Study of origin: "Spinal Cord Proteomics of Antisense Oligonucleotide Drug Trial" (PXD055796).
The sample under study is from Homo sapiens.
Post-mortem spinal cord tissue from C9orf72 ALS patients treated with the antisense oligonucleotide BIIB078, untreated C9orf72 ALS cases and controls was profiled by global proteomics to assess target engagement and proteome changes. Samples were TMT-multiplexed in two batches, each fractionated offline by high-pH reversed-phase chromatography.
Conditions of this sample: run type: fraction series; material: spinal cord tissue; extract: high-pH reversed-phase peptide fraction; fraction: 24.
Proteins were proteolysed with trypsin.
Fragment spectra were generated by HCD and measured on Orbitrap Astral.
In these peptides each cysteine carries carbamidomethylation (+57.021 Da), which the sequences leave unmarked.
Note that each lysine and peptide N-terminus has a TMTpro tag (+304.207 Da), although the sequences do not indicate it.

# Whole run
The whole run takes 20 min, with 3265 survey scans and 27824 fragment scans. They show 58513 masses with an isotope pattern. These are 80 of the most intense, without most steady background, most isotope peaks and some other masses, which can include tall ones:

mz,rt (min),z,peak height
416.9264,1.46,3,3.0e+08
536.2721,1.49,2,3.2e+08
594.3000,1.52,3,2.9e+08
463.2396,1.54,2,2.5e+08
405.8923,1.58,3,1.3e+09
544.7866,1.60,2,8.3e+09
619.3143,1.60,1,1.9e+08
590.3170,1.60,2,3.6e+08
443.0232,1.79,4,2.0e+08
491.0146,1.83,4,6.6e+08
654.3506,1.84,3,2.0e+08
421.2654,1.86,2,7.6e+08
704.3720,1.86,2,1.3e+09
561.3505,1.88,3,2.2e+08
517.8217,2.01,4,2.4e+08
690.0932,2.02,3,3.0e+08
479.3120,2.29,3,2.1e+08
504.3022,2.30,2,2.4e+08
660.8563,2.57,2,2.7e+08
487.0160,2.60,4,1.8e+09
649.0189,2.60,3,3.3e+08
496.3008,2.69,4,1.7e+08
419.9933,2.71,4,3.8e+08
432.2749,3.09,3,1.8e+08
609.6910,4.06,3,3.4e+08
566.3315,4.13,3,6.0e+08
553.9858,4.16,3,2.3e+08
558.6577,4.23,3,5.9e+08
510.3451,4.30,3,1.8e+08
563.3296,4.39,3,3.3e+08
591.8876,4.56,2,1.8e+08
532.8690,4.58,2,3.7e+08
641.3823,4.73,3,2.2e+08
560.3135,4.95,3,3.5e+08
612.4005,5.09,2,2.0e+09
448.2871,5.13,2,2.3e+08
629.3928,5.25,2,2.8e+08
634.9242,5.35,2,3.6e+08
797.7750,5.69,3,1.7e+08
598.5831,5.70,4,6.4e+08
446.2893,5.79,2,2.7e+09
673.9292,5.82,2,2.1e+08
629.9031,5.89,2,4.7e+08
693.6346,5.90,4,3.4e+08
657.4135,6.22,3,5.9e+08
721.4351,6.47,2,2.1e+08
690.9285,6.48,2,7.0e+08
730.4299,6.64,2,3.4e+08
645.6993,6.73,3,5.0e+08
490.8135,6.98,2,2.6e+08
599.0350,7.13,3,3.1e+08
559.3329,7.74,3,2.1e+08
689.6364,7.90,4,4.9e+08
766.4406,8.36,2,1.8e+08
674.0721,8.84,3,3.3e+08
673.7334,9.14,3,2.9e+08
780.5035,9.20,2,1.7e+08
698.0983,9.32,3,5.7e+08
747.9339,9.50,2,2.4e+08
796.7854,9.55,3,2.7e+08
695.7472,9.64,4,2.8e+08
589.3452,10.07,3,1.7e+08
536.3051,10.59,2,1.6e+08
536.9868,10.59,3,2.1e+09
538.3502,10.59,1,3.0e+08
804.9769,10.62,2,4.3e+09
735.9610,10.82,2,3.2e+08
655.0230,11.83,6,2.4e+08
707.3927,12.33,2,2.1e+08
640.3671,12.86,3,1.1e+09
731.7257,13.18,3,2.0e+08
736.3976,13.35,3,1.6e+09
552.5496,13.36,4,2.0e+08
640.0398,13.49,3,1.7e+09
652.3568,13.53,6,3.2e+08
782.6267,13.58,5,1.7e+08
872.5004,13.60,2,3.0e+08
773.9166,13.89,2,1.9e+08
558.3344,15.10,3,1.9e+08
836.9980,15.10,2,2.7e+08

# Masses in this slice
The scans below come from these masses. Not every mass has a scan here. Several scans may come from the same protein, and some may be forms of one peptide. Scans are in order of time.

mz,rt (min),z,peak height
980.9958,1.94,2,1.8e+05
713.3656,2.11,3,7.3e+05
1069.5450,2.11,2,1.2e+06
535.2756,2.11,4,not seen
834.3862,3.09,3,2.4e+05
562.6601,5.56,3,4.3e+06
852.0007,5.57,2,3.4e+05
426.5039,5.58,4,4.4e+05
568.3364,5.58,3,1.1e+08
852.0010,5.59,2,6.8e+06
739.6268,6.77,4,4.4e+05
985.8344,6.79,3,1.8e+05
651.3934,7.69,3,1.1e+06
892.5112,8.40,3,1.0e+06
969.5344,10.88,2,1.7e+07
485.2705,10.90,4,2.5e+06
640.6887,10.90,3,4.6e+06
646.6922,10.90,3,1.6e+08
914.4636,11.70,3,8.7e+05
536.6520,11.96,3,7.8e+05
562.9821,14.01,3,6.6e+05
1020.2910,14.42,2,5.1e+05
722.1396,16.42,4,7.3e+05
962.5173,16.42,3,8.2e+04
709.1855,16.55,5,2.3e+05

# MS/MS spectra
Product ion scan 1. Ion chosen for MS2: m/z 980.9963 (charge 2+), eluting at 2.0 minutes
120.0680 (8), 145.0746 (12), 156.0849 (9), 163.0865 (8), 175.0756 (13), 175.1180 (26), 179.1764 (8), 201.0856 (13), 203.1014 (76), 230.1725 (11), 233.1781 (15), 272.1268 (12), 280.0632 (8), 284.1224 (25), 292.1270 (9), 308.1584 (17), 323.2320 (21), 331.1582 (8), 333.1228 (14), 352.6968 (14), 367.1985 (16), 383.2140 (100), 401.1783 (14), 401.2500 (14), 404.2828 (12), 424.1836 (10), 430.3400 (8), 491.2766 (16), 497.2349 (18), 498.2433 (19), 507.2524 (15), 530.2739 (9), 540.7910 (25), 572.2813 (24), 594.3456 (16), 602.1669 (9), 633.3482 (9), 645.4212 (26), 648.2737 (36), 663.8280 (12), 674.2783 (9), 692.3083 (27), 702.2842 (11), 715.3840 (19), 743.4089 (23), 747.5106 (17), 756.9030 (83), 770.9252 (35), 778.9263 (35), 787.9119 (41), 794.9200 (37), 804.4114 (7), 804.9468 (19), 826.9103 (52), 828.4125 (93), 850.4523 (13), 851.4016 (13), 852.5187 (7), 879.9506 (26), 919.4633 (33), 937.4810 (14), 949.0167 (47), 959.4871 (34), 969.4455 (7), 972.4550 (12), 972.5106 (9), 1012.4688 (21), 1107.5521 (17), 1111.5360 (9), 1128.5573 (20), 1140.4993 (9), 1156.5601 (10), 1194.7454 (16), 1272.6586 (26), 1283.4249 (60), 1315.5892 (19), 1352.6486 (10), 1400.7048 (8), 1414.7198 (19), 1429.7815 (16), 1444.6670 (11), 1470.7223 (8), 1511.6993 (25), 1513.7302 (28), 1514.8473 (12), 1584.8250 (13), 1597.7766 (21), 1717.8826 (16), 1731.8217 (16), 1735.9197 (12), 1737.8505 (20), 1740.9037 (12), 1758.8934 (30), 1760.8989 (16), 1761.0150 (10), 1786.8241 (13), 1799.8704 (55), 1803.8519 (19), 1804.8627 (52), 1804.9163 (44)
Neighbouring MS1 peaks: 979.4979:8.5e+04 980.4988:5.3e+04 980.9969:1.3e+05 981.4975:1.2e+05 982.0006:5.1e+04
Call: GEAAAERPGEAAVASSPS
Reliability: 40%
Marked peaks:
y2: 203.1014
y3-H2O: 272.1268
b2: 491.2766
b4: 633.3482
b11-NH3++: 663.8280
b16++: 879.9506
b17-H2O++: 919.4633
y11: 972.4550
b7-NH3: 972.5106
y12-NH3: 1111.5360
y12: 1128.5573
b10: 1272.6586
b12: 1414.7198
y16: 1470.7223
b14: 1584.8250
b16-H2O: 1740.9037
b16: 1758.8934

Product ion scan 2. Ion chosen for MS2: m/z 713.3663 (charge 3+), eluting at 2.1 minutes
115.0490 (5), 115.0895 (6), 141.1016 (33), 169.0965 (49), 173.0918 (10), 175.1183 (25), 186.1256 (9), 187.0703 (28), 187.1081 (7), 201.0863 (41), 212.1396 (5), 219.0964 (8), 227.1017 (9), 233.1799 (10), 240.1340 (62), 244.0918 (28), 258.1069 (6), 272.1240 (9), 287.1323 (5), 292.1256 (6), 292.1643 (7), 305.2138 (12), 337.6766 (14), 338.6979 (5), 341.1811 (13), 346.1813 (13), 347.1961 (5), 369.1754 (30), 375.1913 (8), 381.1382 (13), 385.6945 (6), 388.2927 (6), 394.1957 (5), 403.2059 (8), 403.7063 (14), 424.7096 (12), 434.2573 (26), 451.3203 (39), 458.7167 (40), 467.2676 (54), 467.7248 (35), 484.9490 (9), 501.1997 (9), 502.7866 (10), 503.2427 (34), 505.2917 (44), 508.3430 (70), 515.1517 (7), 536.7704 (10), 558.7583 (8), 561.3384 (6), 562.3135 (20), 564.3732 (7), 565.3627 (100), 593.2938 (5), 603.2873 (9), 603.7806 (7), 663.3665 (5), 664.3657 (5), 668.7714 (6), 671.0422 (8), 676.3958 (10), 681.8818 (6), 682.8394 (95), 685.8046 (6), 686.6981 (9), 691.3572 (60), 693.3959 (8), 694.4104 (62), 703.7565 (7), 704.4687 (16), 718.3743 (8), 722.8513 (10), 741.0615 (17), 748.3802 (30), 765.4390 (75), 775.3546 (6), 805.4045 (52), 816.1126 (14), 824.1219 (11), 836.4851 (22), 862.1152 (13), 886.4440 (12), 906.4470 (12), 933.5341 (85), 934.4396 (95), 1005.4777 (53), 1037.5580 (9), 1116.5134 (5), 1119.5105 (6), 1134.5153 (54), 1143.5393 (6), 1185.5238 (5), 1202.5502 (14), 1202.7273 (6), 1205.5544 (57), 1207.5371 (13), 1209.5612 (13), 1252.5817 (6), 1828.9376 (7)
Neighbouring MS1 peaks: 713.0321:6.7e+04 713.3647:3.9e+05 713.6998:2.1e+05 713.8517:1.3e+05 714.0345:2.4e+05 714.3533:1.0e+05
Call: EAGEGGEAEAPAAEGGK
Reliability: 99%
Marked peaks:
int(GG): 115.0490
int(AP-CO): 141.1016
int(AP): 169.0965
int(EA-CO): 173.0918
int(GE): 187.0703
int(EA): 201.0863
int(APA): 240.1340
int(GEG): 244.0918
int(AGE): 258.1069
int(AEA): 272.1240
cleaved tag: 305.2138
y4-H2O++: 338.6979
int(AEAP): 369.1754
b1: 434.2573
y1: 451.3203
y7++: 467.2676
y8++: 502.7866
b2: 505.2917
y2: 508.3430
b3: 562.3135
y3: 565.3627
a4: 663.3665
y4-H2O: 676.3958
b4: 691.3572
y4: 694.4104
b5: 748.3802
y5: 765.4390
b6: 805.4045
y6: 836.4851
a7: 906.4470
y7: 933.5341
b7: 934.4396
b8: 1005.4777
b9-H2O: 1116.5134
b9: 1134.5153
b10: 1205.5544

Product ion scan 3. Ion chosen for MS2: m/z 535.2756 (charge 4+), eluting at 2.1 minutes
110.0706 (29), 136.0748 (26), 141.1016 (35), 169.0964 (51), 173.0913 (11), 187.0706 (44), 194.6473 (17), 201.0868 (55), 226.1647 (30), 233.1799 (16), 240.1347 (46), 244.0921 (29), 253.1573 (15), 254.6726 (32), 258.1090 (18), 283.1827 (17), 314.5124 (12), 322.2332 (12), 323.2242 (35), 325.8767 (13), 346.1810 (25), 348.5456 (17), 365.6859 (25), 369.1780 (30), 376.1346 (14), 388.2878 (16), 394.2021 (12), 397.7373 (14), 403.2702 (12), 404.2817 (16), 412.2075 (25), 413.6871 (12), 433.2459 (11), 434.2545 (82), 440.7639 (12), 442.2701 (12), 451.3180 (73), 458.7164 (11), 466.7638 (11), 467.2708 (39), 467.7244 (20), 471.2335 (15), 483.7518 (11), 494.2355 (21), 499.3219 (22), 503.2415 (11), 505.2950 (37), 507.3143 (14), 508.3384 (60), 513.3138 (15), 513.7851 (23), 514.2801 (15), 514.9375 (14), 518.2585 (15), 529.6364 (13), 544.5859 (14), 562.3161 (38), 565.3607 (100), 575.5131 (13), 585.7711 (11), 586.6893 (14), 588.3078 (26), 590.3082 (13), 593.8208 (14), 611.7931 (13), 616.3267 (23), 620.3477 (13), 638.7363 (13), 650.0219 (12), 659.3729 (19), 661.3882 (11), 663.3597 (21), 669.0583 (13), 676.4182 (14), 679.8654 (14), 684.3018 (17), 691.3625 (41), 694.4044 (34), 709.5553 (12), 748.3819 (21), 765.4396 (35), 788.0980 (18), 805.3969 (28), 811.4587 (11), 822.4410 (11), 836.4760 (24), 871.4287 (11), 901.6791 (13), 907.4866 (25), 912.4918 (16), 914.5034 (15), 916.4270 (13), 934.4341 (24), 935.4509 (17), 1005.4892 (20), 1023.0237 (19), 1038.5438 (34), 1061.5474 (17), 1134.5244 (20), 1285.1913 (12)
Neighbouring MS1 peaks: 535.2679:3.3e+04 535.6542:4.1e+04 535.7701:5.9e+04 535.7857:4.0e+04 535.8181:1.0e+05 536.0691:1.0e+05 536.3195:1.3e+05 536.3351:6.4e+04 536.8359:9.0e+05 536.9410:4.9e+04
The same neutral mass as scan 2, at another charge and at about the same time. Shared peaks include that scan's b9, y1, y2, y3, y4, y5, y6 and y7++.
Call: EAGEGGEAEAPAAEGGK
Reliability: 99%
Marked peaks:
y1++: 226.1647
int(APA): 240.1347
int(GEG): 244.0921
y2++: 254.6726
int(AGE): 258.1090
y3++: 283.1827
int(AEAP): 369.1780
b1: 434.2545
y1: 451.3180
y7++: 467.2708
b2: 505.2950
y2: 508.3384
b3: 562.3161
y3: 565.3607
y10-H2O++: 593.8208
a4: 663.3597
b4: 691.3625
y4: 694.4044
b5: 748.3819
y5: 765.4396
b6: 805.3969
y6: 836.4760
b7-H2O: 916.4270
b7: 934.4341
b8: 1005.4892
b9: 1134.5244

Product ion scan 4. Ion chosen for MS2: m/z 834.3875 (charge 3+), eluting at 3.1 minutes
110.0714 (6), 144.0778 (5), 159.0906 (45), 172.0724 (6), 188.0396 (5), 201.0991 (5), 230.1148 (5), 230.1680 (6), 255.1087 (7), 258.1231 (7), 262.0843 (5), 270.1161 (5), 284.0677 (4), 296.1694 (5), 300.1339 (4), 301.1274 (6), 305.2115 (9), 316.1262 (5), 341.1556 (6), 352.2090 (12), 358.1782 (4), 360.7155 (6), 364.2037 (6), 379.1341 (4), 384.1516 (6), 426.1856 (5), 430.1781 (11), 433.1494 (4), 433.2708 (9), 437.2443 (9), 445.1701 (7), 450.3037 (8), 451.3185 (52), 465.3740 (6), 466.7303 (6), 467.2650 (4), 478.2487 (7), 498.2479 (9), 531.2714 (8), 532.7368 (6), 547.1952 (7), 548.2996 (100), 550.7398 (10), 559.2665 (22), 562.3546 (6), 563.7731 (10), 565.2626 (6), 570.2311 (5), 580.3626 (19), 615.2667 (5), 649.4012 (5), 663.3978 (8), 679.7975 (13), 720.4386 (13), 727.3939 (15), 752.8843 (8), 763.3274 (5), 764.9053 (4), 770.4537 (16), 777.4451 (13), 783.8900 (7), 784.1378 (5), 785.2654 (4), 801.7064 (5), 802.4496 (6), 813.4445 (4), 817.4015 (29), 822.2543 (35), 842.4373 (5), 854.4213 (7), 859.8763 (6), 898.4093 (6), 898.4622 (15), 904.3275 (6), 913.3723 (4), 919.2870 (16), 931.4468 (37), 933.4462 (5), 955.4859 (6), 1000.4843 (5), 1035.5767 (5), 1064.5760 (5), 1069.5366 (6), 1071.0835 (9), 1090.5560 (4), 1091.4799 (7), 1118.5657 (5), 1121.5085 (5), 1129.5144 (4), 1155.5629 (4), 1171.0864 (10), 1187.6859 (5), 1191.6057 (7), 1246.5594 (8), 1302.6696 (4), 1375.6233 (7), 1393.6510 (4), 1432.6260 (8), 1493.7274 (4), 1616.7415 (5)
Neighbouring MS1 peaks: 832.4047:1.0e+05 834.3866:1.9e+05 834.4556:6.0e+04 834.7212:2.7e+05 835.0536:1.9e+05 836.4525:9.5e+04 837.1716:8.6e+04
Call: QDPGDNWEEGGGGGGGM[+15.9949]EK
Reliability: 99%
Marked peaks:
imm W: 159.0906
int(GGG): 172.0724
int(GGM[+15.9949]): 262.0843
int(NW): 301.1274
y3++: 364.2037
int(PGDN): 384.1516
b1: 433.2708
int(WEE): 445.1701
y1: 451.3185
y7++: 478.2487
y8-NH3++: 498.2479
b2-NH3: 531.2714
b2: 548.2996
y2-H2O: 562.3546
y10++: 563.7731
int(PGDNW): 570.2311
y2: 580.3626
y3-CH4SO: 663.3978
y3: 727.3939
y5-CH4SO: 777.4451
b5: 817.4015
y6: 898.4622
b6: 931.4468
y7: 955.4859
y9: 1069.5366
b8: 1246.5594
b9: 1375.6233
b10: 1432.6260

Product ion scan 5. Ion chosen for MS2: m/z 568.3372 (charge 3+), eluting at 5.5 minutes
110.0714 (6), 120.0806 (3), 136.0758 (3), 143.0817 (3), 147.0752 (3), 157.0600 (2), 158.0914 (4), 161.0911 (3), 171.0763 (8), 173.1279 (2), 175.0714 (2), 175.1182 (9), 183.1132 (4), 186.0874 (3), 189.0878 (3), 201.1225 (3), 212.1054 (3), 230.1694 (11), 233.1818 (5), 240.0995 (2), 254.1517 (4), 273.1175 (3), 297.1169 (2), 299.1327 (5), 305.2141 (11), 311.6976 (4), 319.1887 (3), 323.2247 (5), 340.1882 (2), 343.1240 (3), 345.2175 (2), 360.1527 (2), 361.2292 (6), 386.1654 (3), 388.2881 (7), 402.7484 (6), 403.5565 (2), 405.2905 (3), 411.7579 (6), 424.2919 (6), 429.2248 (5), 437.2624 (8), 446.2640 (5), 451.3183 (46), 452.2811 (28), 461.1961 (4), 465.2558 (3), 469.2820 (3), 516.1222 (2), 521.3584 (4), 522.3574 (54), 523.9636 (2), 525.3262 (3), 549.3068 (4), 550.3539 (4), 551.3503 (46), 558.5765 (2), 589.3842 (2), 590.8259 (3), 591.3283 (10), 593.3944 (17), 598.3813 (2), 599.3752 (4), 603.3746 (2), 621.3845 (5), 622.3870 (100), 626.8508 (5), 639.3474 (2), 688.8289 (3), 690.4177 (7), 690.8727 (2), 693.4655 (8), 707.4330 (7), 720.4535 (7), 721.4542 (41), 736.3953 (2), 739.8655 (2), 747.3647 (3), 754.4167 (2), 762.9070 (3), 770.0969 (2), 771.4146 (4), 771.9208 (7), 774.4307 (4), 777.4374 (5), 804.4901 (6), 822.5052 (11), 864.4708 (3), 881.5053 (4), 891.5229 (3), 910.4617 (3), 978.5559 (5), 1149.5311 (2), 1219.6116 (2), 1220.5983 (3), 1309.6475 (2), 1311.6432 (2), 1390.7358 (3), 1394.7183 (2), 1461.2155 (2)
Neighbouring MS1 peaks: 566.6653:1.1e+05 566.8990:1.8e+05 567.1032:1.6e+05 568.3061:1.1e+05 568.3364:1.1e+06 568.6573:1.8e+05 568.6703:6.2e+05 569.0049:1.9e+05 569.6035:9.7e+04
Call: FVAVTSSNAAK
Reliability: 99%
Marked peaks:
imm F: 120.0806
int(AA): 143.0817
int(SS-CO): 147.0752
int(SS-H2O): 157.0600
int(NA-CO): 158.0914
int(TS-CO): 161.0911
int(TS-H2O): 171.0763
int(VT-CO): 173.1279
int(SS): 175.0714
int(VT-H2O): 183.1132
int(NA): 186.0874
int(TS): 189.0878
int(VT): 201.1225
int(SNA): 273.1175
cleaved tag: 305.2141
int(SSNA): 360.1527
a1: 424.2919
y1: 451.3183
b1: 452.2811
y2: 522.3574
b2: 551.3503
y3: 593.3944
b3: 622.3870
y4-NH3: 690.4177
a4: 693.4655
y4: 707.4330
b4: 721.4542
y5-NH3: 777.4374
b5-H2O: 804.4901
b5: 822.5052
y6-NH3: 864.4708
y6: 881.5053
b6-H2O: 891.5229
b7-H2O: 978.5559

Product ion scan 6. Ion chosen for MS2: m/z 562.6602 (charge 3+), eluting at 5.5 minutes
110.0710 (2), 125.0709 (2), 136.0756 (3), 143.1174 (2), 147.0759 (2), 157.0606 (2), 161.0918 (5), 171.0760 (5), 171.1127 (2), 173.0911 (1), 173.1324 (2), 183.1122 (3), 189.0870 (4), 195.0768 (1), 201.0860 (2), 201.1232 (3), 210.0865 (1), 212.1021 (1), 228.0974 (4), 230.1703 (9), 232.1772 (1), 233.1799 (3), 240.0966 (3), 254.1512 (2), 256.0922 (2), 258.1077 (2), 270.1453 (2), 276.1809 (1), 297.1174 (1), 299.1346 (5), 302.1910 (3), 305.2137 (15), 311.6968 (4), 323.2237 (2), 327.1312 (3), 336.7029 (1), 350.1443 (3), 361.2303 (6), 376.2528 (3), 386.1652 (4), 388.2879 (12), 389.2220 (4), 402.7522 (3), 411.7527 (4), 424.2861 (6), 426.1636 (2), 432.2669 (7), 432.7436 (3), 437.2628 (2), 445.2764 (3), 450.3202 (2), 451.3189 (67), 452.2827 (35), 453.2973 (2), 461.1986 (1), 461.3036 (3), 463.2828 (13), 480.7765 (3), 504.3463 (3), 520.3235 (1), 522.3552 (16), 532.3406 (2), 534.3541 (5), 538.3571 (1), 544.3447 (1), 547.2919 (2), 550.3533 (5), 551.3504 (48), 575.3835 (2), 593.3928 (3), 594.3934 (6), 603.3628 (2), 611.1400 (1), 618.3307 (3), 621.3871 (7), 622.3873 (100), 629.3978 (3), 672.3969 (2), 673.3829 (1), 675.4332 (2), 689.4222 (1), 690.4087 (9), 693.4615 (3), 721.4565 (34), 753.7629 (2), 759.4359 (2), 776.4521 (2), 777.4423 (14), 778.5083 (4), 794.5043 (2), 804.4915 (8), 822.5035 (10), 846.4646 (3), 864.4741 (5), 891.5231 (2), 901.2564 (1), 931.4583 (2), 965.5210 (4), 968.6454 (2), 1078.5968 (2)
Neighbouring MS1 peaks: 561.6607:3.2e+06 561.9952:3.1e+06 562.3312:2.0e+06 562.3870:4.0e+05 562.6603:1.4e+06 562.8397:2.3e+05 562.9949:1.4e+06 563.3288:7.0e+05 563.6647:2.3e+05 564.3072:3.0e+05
Against scan 5, this peptide measures about 17.03 Da lighter. The peaks in common include scan 5's b1, b2, b3, b4, b5, y1, y2 and y3. Shifted by that mass: that scan's y4 to 690.4087, y6 to 864.4741.
Call: FVAVTSSN[-17.0265]AAK
Reliability: 75%
Marked peaks:
int(VA-CO): 143.1174
int(TS-CO): 161.0918
int(TS-H2O): 171.0760
int(VA): 171.1127
int(VT-H2O): 183.1122
int(TS): 189.0870
int(VT): 201.1232
int(N[-17.0265]AA): 240.0966
int(SN[-17.0265]A): 256.0922
cleaved tag: 305.2137
int(SN[-17.0265]AA): 327.1312
y5++: 389.2220
a1: 424.2861
y6++: 432.7436
y1: 451.3189
b1: 452.2827
y2-H2O: 504.3463
y2: 522.3552
b2: 551.3504
y3-H2O: 575.3835
y3: 593.3928
a3: 594.3934
b3: 622.3873
y4-H2O: 672.3969
y4-NH3: 673.3829
y4: 690.4087
a4: 693.4615
b4: 721.4565
y5-H2O: 759.4359
y5: 777.4423
a5: 794.5043
b5-H2O: 804.4915
b5: 822.5035
y6-H2O: 846.4646
y6: 864.4741
b6-H2O: 891.5231
y7: 965.5210

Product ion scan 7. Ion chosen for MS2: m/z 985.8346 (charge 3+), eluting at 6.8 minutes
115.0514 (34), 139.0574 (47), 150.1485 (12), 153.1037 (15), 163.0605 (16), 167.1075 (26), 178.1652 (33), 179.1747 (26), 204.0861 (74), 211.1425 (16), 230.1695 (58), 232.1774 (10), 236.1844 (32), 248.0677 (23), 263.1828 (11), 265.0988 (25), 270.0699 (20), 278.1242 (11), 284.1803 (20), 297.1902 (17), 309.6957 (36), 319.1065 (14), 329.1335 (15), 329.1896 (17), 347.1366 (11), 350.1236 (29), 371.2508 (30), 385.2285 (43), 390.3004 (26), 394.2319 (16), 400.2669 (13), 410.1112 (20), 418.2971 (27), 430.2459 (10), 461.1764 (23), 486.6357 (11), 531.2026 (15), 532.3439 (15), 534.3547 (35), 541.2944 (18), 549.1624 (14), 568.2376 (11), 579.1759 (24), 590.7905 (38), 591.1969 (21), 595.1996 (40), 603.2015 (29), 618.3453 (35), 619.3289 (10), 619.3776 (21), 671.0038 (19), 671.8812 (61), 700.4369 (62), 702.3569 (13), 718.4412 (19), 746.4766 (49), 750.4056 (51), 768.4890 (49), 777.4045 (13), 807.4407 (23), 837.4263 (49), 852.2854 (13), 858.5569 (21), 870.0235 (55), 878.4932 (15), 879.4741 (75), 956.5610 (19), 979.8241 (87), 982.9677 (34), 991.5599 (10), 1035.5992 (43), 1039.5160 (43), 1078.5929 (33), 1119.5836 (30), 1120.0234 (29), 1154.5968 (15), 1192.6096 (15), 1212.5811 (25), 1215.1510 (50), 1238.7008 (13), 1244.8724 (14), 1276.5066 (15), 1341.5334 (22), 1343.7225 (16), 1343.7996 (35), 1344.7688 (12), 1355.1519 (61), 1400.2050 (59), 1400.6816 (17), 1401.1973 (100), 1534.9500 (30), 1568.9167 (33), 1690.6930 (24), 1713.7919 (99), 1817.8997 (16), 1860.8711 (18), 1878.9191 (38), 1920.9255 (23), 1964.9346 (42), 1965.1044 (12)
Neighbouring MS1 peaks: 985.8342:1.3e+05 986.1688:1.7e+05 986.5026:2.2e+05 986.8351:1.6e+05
Call: LNSVCISCCNTPLCNGPRPK
Reliability: 90%
Marked peaks:
a1: 390.3004
b1: 418.2971
b2: 532.3439
b3: 619.3776
y9++: 671.8812
b4-H2O: 700.4369
b4: 718.4412
y5: 858.5569
prec-H2O+++: 979.8241
y14++: 982.9677
b6: 991.5599
y15++: 1039.5160
b7: 1078.5929
y18++: 1212.5811
y13-NH3: 1860.8711
y14: 1964.9346

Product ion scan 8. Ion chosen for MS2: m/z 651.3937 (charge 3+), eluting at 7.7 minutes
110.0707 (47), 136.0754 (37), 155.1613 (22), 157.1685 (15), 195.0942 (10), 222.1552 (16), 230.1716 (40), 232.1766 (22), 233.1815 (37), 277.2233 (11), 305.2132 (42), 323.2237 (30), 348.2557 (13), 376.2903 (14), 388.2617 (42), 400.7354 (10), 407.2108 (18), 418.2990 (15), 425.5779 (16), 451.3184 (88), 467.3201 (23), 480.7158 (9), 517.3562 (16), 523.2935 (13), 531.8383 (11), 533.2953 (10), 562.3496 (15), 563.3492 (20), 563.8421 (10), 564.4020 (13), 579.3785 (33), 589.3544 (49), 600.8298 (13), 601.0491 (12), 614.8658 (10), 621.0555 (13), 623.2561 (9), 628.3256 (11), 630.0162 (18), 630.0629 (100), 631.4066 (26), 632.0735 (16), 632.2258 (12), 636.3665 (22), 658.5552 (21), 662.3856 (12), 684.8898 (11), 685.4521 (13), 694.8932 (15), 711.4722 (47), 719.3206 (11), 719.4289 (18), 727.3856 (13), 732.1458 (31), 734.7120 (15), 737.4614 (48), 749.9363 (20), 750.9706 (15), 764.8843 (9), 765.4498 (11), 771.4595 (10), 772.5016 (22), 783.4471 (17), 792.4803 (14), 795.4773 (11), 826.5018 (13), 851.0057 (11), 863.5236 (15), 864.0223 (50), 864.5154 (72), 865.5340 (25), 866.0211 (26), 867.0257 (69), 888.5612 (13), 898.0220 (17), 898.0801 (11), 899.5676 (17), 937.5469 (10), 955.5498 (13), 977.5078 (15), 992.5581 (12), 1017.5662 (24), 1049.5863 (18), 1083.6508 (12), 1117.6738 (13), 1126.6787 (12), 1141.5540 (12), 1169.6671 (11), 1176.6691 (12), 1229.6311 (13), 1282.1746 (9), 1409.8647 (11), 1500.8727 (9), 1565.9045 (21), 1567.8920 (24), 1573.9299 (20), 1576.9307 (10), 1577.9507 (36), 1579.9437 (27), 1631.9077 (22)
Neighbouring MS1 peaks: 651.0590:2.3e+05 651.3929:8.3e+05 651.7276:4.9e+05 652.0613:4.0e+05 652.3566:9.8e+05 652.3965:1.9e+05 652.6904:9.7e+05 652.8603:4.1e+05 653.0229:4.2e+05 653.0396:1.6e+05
Call: M[+15.9949]KLEDFIK
Reliability: 90%
Marked peaks:
cleaved tag: 305.2132
y1: 451.3184
b4++: 563.8421
y2: 564.4020
prec-CH4SO+++: 630.0629
b6++: 694.8932
y3: 711.4722
y7++: 750.9706
y4: 826.5018
y5-H2O: 937.5469
y5: 955.5498
b4: 1126.6787

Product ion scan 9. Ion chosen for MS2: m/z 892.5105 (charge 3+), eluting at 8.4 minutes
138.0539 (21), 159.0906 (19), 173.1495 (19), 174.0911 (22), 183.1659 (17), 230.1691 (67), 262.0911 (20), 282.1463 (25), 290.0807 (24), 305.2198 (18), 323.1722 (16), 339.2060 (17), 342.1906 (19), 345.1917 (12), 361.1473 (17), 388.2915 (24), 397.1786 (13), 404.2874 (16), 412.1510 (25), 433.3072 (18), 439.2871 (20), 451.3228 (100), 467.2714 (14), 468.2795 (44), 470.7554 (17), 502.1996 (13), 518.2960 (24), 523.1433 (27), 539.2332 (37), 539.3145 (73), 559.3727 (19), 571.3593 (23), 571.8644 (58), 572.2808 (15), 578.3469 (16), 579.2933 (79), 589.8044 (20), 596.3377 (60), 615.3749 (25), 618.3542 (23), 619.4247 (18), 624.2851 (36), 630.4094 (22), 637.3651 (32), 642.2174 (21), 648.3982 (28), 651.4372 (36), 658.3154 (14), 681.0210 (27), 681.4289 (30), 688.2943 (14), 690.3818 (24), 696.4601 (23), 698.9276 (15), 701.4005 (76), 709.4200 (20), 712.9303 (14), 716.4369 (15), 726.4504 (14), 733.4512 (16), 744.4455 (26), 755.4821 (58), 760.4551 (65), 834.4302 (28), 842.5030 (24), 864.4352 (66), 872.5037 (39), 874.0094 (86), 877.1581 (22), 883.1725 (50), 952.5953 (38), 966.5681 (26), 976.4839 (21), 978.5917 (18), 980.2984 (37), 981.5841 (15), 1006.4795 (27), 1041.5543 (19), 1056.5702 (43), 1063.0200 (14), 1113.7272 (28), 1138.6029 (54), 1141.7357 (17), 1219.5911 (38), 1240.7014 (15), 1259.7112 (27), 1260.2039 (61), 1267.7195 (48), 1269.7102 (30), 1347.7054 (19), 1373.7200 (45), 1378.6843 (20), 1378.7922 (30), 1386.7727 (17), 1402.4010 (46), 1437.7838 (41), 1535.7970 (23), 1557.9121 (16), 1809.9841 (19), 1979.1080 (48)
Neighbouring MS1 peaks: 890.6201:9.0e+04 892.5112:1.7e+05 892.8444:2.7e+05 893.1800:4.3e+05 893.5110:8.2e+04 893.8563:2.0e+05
Call: YAGLKPGELPTCESLK
Reliability: 99%
Marked peaks:
y1-H2O: 433.3072
y1: 451.3228
b1: 468.2795
y5++: 470.7554
b2: 539.3145
b5++: 571.3593
b3: 596.3377
b7++: 648.3982
y3: 651.4372
a4: 681.4289
int(PTCESL): 688.2943
b4: 709.4200
b8++: 712.9303
b9-H2O++: 760.4551
y6: 1041.5543
b14++: 1056.5702
a5: 1113.7272
y7: 1138.6029
b5: 1141.7357
y10: 1437.7838

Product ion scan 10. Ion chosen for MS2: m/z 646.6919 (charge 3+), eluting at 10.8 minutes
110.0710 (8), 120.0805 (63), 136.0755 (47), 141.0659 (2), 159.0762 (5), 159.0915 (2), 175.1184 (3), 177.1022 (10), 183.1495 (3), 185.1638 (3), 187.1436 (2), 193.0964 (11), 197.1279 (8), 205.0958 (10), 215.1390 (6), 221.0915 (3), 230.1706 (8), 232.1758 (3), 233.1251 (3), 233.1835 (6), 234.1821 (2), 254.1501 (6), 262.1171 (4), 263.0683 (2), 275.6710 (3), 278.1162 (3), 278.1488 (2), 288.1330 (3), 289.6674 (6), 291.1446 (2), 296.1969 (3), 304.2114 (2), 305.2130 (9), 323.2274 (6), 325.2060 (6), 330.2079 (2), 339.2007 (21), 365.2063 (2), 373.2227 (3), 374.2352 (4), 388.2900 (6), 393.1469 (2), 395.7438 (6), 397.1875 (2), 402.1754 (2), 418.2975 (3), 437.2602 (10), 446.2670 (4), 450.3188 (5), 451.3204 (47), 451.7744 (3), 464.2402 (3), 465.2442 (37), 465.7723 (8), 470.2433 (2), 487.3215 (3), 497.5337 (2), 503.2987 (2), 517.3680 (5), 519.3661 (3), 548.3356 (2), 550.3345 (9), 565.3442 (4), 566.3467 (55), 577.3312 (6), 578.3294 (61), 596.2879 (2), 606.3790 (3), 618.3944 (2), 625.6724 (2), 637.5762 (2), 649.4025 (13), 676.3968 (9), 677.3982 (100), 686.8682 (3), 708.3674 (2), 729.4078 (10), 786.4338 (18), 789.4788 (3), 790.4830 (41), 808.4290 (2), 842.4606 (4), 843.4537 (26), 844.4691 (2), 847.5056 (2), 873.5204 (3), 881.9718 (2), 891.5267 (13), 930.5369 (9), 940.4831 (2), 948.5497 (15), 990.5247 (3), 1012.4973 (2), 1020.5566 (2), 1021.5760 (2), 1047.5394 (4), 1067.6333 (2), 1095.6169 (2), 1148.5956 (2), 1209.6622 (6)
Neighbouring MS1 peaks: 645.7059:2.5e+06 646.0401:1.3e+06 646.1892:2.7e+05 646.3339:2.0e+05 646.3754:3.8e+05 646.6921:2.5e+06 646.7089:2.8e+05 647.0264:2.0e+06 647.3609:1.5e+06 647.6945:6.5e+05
Call: CLVLTGFGGYDK
Reliability: 99%
Marked peaks:
imm F: 120.0805
imm Y: 136.0755
int(TG-H2O): 141.0659
int(TG): 159.0762
int(GF-CO): 177.1022
int(LT-CO): 187.1436
int(GY-CO): 193.0964
int(LT-H2O): 197.1279
int(GF): 205.0958
int(LT): 215.1390
int(GY): 221.0915
int(GFG): 262.1171
int(GGY): 278.1162
cleaved tag: 305.2130
y3++: 365.2063
y1: 451.3204
b1: 465.2442
y2-H2O: 548.3356
a2: 550.3345
y2: 566.3467
b2: 578.3294
a3: 649.4025
b3: 677.3982
y3: 729.4078
y4: 786.4338
b4: 790.4830
y5: 843.4537
b5-H2O: 873.5204
b5: 891.5267
b6-H2O: 930.5369
b6: 948.5497
y6: 990.5247
y7: 1047.5394
b7: 1095.6169
y8: 1148.5956
b9: 1209.6622

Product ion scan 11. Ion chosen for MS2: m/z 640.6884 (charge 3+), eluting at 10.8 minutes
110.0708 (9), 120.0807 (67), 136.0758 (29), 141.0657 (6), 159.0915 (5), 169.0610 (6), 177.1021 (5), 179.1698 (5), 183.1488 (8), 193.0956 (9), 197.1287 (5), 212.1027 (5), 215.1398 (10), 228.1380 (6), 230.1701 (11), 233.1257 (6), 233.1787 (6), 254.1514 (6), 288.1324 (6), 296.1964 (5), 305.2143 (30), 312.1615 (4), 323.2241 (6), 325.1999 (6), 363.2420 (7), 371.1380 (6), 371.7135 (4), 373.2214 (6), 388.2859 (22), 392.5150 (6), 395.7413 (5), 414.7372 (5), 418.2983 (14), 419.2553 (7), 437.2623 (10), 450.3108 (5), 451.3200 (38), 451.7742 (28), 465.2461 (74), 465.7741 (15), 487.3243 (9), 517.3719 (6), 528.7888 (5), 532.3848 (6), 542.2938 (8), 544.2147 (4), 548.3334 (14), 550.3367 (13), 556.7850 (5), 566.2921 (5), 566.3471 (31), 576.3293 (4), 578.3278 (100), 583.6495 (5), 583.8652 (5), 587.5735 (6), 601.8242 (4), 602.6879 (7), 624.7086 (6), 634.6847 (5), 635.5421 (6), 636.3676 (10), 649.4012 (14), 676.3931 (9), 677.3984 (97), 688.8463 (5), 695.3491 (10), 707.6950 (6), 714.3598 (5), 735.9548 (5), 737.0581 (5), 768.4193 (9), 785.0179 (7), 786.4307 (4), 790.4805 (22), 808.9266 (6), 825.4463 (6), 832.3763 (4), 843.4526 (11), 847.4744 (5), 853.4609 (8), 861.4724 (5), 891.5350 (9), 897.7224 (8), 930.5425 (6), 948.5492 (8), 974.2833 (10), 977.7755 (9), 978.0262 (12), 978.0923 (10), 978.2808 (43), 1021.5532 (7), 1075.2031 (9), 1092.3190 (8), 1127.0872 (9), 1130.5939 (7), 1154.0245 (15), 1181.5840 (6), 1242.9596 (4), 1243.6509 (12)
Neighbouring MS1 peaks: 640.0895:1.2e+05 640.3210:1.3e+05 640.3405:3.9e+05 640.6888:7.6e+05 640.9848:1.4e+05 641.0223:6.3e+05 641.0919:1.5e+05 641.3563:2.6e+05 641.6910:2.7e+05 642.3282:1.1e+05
Call: no peptide assigned

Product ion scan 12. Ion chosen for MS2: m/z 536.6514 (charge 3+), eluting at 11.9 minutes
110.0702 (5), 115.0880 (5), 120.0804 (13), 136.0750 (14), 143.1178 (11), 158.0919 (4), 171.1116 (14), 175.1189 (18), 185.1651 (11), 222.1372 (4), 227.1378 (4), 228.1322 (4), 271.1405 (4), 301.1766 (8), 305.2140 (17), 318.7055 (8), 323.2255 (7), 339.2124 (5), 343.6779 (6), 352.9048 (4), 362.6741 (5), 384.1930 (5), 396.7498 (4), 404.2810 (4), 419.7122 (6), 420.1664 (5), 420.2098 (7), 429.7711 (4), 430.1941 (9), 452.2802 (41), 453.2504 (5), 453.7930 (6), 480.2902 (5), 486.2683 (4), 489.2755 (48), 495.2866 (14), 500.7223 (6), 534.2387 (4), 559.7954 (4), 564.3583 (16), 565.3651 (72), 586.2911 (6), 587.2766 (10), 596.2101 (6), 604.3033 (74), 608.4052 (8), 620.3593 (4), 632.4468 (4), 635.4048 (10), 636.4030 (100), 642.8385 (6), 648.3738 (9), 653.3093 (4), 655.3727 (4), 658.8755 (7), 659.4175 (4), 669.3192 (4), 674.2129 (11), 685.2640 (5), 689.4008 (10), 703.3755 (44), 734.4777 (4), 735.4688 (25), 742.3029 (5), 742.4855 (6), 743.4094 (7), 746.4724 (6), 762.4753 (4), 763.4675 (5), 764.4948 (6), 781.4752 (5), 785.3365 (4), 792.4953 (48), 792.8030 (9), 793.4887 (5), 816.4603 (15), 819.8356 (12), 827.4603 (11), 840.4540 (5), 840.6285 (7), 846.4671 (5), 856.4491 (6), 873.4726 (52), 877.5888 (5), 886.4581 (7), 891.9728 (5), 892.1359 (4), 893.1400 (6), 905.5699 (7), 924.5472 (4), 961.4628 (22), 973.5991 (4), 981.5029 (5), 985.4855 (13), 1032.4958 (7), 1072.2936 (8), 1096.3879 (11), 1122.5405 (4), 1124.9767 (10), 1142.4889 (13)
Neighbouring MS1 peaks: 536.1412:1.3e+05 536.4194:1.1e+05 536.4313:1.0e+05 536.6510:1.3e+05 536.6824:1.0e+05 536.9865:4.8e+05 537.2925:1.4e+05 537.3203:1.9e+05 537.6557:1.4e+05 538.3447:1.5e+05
Call: FLAVGLVDNTVR
Reliability: 99%
Marked peaks:
imm F: 120.0804
int(AV-CO): 143.1178
y1-NH3: 158.0919
int(AV): 171.1116
y1: 175.1189
int(AVG): 228.1322
cleaved tag: 305.2140
y6-NH3++: 343.6779
int(VDNT): 430.1941
b1: 452.2802
y4: 489.2755
b2: 565.3651
y5-H2O: 586.2911
y5-NH3: 587.2766
y5: 604.3033
a3: 608.4052
b3: 636.4030
y6: 703.3755
b4: 735.4688
a5: 764.4948
b5: 792.4953
y7: 816.4603
y8-NH3: 856.4491
y8: 873.4726
b6: 905.5699

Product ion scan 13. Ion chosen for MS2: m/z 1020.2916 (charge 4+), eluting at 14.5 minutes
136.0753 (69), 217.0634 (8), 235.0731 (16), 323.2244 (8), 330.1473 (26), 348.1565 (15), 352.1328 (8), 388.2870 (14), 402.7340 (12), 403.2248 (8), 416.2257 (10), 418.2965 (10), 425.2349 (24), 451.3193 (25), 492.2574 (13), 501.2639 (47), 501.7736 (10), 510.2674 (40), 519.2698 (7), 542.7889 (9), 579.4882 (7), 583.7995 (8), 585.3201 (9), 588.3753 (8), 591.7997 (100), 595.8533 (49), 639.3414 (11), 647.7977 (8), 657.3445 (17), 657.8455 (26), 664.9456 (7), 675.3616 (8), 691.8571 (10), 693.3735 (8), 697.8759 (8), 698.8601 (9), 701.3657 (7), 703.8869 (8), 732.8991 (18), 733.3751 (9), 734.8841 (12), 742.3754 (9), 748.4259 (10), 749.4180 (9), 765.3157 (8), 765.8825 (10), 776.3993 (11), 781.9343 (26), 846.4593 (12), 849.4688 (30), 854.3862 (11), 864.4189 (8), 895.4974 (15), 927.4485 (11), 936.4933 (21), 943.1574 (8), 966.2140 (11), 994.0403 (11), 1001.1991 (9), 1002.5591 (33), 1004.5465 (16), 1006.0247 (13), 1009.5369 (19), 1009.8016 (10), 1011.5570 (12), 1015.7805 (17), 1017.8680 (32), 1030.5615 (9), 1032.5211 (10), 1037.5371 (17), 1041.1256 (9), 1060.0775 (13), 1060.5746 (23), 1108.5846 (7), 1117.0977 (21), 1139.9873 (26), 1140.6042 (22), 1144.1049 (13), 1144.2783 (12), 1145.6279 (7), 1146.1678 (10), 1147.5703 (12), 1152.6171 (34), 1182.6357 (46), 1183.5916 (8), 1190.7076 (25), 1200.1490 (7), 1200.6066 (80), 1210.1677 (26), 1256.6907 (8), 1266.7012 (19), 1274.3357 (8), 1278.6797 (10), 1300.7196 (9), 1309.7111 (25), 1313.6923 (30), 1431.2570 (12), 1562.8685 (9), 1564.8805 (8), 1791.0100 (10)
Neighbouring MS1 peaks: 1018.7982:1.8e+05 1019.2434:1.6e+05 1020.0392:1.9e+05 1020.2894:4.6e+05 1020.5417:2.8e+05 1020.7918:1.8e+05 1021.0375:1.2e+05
Call: LDTNTSTYLM[+15.9949]SLLANDTLNIVASDHRPFTTK at M+1
Reliability: 99%
Marked peaks:
imm Y: 136.0753
int(LM[+15.9949]S-H2O): 330.1473
int(LM[+15.9949]S): 348.1565
b1: 418.2965
y1: 451.3193
y7++: 595.8533
b4: 748.4259
y11++: 781.9343
b5: 849.4688
y13++: 895.4974
b6: 936.4933
y15-NH3++: 994.0403
y15++: 1002.5591
prec-NH3++++: 1015.7805
b7: 1037.5371
y16++: 1060.0775
y16++ isotope: 1060.5746
y17-NH3++: 1108.5846
y17++: 1117.0977
y18-NH3++: 1144.1049
y18++: 1152.6171
b8-NH3: 1183.5916
y7: 1190.7076
y19-H2O++: 1200.1490
b8: 1200.6066
y20-H2O++: 1256.6907
y21-NH3++: 1300.7196
b9: 1313.6923
y11: 1562.8685

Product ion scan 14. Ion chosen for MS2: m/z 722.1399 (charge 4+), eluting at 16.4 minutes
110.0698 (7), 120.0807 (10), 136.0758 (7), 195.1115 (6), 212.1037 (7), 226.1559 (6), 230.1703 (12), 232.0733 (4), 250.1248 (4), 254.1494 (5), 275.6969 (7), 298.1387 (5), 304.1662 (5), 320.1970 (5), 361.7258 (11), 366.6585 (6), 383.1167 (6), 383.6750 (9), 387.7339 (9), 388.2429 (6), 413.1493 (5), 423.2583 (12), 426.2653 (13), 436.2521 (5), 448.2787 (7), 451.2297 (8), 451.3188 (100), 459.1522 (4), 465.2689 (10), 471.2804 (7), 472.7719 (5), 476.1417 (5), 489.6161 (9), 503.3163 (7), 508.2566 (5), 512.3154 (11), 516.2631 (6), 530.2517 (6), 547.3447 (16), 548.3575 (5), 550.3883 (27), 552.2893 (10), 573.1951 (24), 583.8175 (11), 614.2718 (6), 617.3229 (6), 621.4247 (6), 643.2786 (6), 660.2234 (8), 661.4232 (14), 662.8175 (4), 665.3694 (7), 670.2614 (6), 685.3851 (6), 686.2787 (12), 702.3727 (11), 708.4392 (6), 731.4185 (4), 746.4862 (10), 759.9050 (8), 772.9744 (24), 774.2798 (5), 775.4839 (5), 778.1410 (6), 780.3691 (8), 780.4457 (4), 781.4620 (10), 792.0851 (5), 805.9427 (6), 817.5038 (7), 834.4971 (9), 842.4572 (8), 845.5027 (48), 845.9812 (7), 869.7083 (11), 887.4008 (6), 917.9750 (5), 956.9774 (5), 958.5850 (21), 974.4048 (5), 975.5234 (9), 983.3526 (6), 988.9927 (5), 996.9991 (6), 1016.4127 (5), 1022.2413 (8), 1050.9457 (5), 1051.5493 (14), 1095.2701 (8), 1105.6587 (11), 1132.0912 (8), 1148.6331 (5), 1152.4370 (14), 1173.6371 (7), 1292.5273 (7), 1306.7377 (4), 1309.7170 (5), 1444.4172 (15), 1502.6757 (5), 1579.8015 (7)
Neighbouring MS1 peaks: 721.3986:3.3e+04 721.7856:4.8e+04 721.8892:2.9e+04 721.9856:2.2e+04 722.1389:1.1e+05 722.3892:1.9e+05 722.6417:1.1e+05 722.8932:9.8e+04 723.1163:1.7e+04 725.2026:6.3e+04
Call: ELLNALFSNPMDDNLICAVK
Reliability: 90%
Marked peaks:
imm F: 120.0807
y2++: 275.6969
y1: 451.3188
int(PMDD): 459.1522
int(MDDN): 476.1417
b2: 547.3447
y2: 550.3883
int(PMDDN): 573.1951
y3: 621.4247
int(PMDDNL): 686.2787
y4: 781.4620
a5: 817.5038
b5: 845.5027
b6: 958.5850
b7: 1105.6587
b9: 1306.7377
y11: 1579.8015

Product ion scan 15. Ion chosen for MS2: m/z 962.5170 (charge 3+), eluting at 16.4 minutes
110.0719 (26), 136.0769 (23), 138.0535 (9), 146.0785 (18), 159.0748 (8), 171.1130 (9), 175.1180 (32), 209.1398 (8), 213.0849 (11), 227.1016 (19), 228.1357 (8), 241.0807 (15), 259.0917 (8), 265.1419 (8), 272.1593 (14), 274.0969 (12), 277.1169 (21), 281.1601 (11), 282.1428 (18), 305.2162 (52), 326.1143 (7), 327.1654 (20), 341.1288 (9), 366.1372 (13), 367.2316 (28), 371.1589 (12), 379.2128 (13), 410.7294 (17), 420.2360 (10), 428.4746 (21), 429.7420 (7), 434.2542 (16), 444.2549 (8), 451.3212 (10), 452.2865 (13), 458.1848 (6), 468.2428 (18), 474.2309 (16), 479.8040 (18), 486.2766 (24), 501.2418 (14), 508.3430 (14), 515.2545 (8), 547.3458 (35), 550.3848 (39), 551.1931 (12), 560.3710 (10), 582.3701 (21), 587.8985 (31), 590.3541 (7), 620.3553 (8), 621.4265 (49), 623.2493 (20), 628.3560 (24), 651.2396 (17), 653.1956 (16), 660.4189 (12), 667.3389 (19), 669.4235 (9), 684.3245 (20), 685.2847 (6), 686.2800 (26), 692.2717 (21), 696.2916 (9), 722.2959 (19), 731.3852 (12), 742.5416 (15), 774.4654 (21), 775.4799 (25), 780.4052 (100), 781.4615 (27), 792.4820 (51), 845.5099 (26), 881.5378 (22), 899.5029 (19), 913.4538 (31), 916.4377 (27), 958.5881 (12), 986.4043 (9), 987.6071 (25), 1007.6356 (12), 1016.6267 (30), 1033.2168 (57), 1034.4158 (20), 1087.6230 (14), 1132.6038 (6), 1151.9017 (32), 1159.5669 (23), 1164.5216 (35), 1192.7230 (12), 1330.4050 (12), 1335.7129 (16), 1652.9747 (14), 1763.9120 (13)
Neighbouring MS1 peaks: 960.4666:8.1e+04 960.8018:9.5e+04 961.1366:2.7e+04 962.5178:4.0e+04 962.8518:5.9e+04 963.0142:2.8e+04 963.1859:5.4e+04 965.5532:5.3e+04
The same neutral mass as scan 14, in a different charge state and at about the same time. The peaks in common include scan 14's b2, b5, b6, y1, y2, y3 and y4.
Call: ELLNALFSNPMDDNLICAVK
Reliability: 90%
Marked peaks:
cleaved tag: 305.2162
b1: 434.2542
y1: 451.3212
b2: 547.3458
y2: 550.3848
y3: 621.4265
b3: 660.4189
b4: 774.4654
y18+++: 780.4052
y4: 781.4615
b5: 845.5099
b6: 958.5881
y6: 1007.6356

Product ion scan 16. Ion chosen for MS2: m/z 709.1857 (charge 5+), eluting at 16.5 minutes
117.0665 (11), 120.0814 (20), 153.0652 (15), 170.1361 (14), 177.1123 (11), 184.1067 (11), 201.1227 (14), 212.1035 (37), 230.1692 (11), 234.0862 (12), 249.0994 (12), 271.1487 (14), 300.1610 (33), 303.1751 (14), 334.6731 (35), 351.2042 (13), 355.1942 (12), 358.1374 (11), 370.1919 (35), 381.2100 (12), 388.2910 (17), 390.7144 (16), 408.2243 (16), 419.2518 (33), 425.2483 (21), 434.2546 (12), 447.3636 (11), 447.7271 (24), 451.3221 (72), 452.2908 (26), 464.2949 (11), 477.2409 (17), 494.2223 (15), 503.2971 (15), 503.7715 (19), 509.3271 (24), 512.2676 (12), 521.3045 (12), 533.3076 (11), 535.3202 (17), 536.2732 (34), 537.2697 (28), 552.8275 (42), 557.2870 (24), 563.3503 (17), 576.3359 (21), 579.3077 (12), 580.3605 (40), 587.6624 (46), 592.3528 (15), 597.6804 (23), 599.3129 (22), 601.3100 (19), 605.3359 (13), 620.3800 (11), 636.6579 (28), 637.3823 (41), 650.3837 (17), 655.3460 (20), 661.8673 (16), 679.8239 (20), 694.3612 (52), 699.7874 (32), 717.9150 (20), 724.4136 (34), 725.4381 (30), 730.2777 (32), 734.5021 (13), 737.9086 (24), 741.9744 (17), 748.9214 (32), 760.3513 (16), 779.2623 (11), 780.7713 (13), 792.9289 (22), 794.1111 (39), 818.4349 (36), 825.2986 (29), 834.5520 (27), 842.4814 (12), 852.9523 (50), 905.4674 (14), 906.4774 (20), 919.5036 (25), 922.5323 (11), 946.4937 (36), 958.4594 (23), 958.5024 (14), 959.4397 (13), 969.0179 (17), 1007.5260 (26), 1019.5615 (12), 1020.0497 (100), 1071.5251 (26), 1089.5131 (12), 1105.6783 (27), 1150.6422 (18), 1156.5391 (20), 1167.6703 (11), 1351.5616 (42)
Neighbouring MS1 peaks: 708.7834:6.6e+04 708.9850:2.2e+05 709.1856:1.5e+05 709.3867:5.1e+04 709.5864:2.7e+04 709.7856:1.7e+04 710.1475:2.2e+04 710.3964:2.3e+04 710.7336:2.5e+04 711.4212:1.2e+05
Call: FM[+15.9949]CAQLPNPVLDSISIIDTPGILSGEK at M+2
Reliability: 90%
Marked peaks:
imm F: 120.0814
y5++: 419.2518
y1: 451.3221
b1: 452.2908
b2-CH4SO: 535.3202
y8++: 552.8275
y2: 580.3605
b2: 599.3129
y3: 637.3823
y4: 724.4136
b5: 958.4594
b6-CH4SO: 1007.5260
b6: 1071.5251

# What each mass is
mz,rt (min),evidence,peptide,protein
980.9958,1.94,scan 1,GEAAAERPGEAAVASSPS (only a guess),"MARCKS, if the peptide is right"
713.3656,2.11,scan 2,EAGEGGEAEAPAAEGGK,MARCKS
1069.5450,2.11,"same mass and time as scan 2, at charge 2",EAGEGGEAEAPAAEGGK,MARCKS
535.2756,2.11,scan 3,EAGEGGEAEAPAAEGGK,MARCKS
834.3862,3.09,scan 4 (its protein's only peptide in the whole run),QDPGDNWEEGGGGGGGM[+15.9949]EK,CDV3 (rests on one peptide)
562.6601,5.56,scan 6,FVAVTSSN[-17.0265]AAK (uncertain),"DPYSL5, if the peptide is right"
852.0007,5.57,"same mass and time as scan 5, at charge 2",FVAVTSSNAAK,DPYSL5
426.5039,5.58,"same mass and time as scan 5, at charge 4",FVAVTSSNAAK,DPYSL5
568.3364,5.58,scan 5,FVAVTSSNAAK,DPYSL5
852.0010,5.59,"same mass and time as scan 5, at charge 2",FVAVTSSNAAK,DPYSL5
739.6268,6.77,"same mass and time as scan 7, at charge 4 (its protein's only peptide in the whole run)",LNSVCISCCNTPLCNGPRPK,LYPD1 (rests on one peptide)
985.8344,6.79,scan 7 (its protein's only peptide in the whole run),LNSVCISCCNTPLCNGPRPK,LYPD1 (rests on one peptide)
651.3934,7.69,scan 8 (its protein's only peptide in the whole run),M[+15.9949]KLEDFIK,IQSEC1 (rests on one peptide)
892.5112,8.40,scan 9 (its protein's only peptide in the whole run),YAGLKPGELPTCESLK,PGAM2 (rests on one peptide)
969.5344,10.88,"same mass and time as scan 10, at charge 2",CLVLTGFGGYDK,VAT1
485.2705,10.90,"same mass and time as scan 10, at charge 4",CLVLTGFGGYDK,VAT1
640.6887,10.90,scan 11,not assigned,-
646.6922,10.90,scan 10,CLVLTGFGGYDK,VAT1
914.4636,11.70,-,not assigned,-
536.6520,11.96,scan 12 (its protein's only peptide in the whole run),FLAVGLVDNTVR,SF3B3 (rests on one peptide)
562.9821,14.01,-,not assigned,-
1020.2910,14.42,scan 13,LDTNTSTYLM[+15.9949]SLLANDTLNIVASDHRPFTTK at M+1,DPYSL5
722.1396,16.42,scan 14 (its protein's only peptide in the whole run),ELLNALFSNPMDDNLICAVK,PAIP1 (rests on one peptide)
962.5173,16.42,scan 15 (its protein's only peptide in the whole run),ELLNALFSNPMDDNLICAVK,PAIP1 (rests on one peptide)
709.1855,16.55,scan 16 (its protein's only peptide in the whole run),FM[+15.9949]CAQLPNPVLDSISIIDTPGILSGEK at M+2,EHD1 (rests on one peptide)

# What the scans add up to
- Scans 5 and 13: 2 peptides of Dihydropyrimidinase-related protein 5 (DPYSL5, Q9BPU6). These scans cover residues 302-332 and 373-383 of its 564 residues. Scan 6 may belong here too.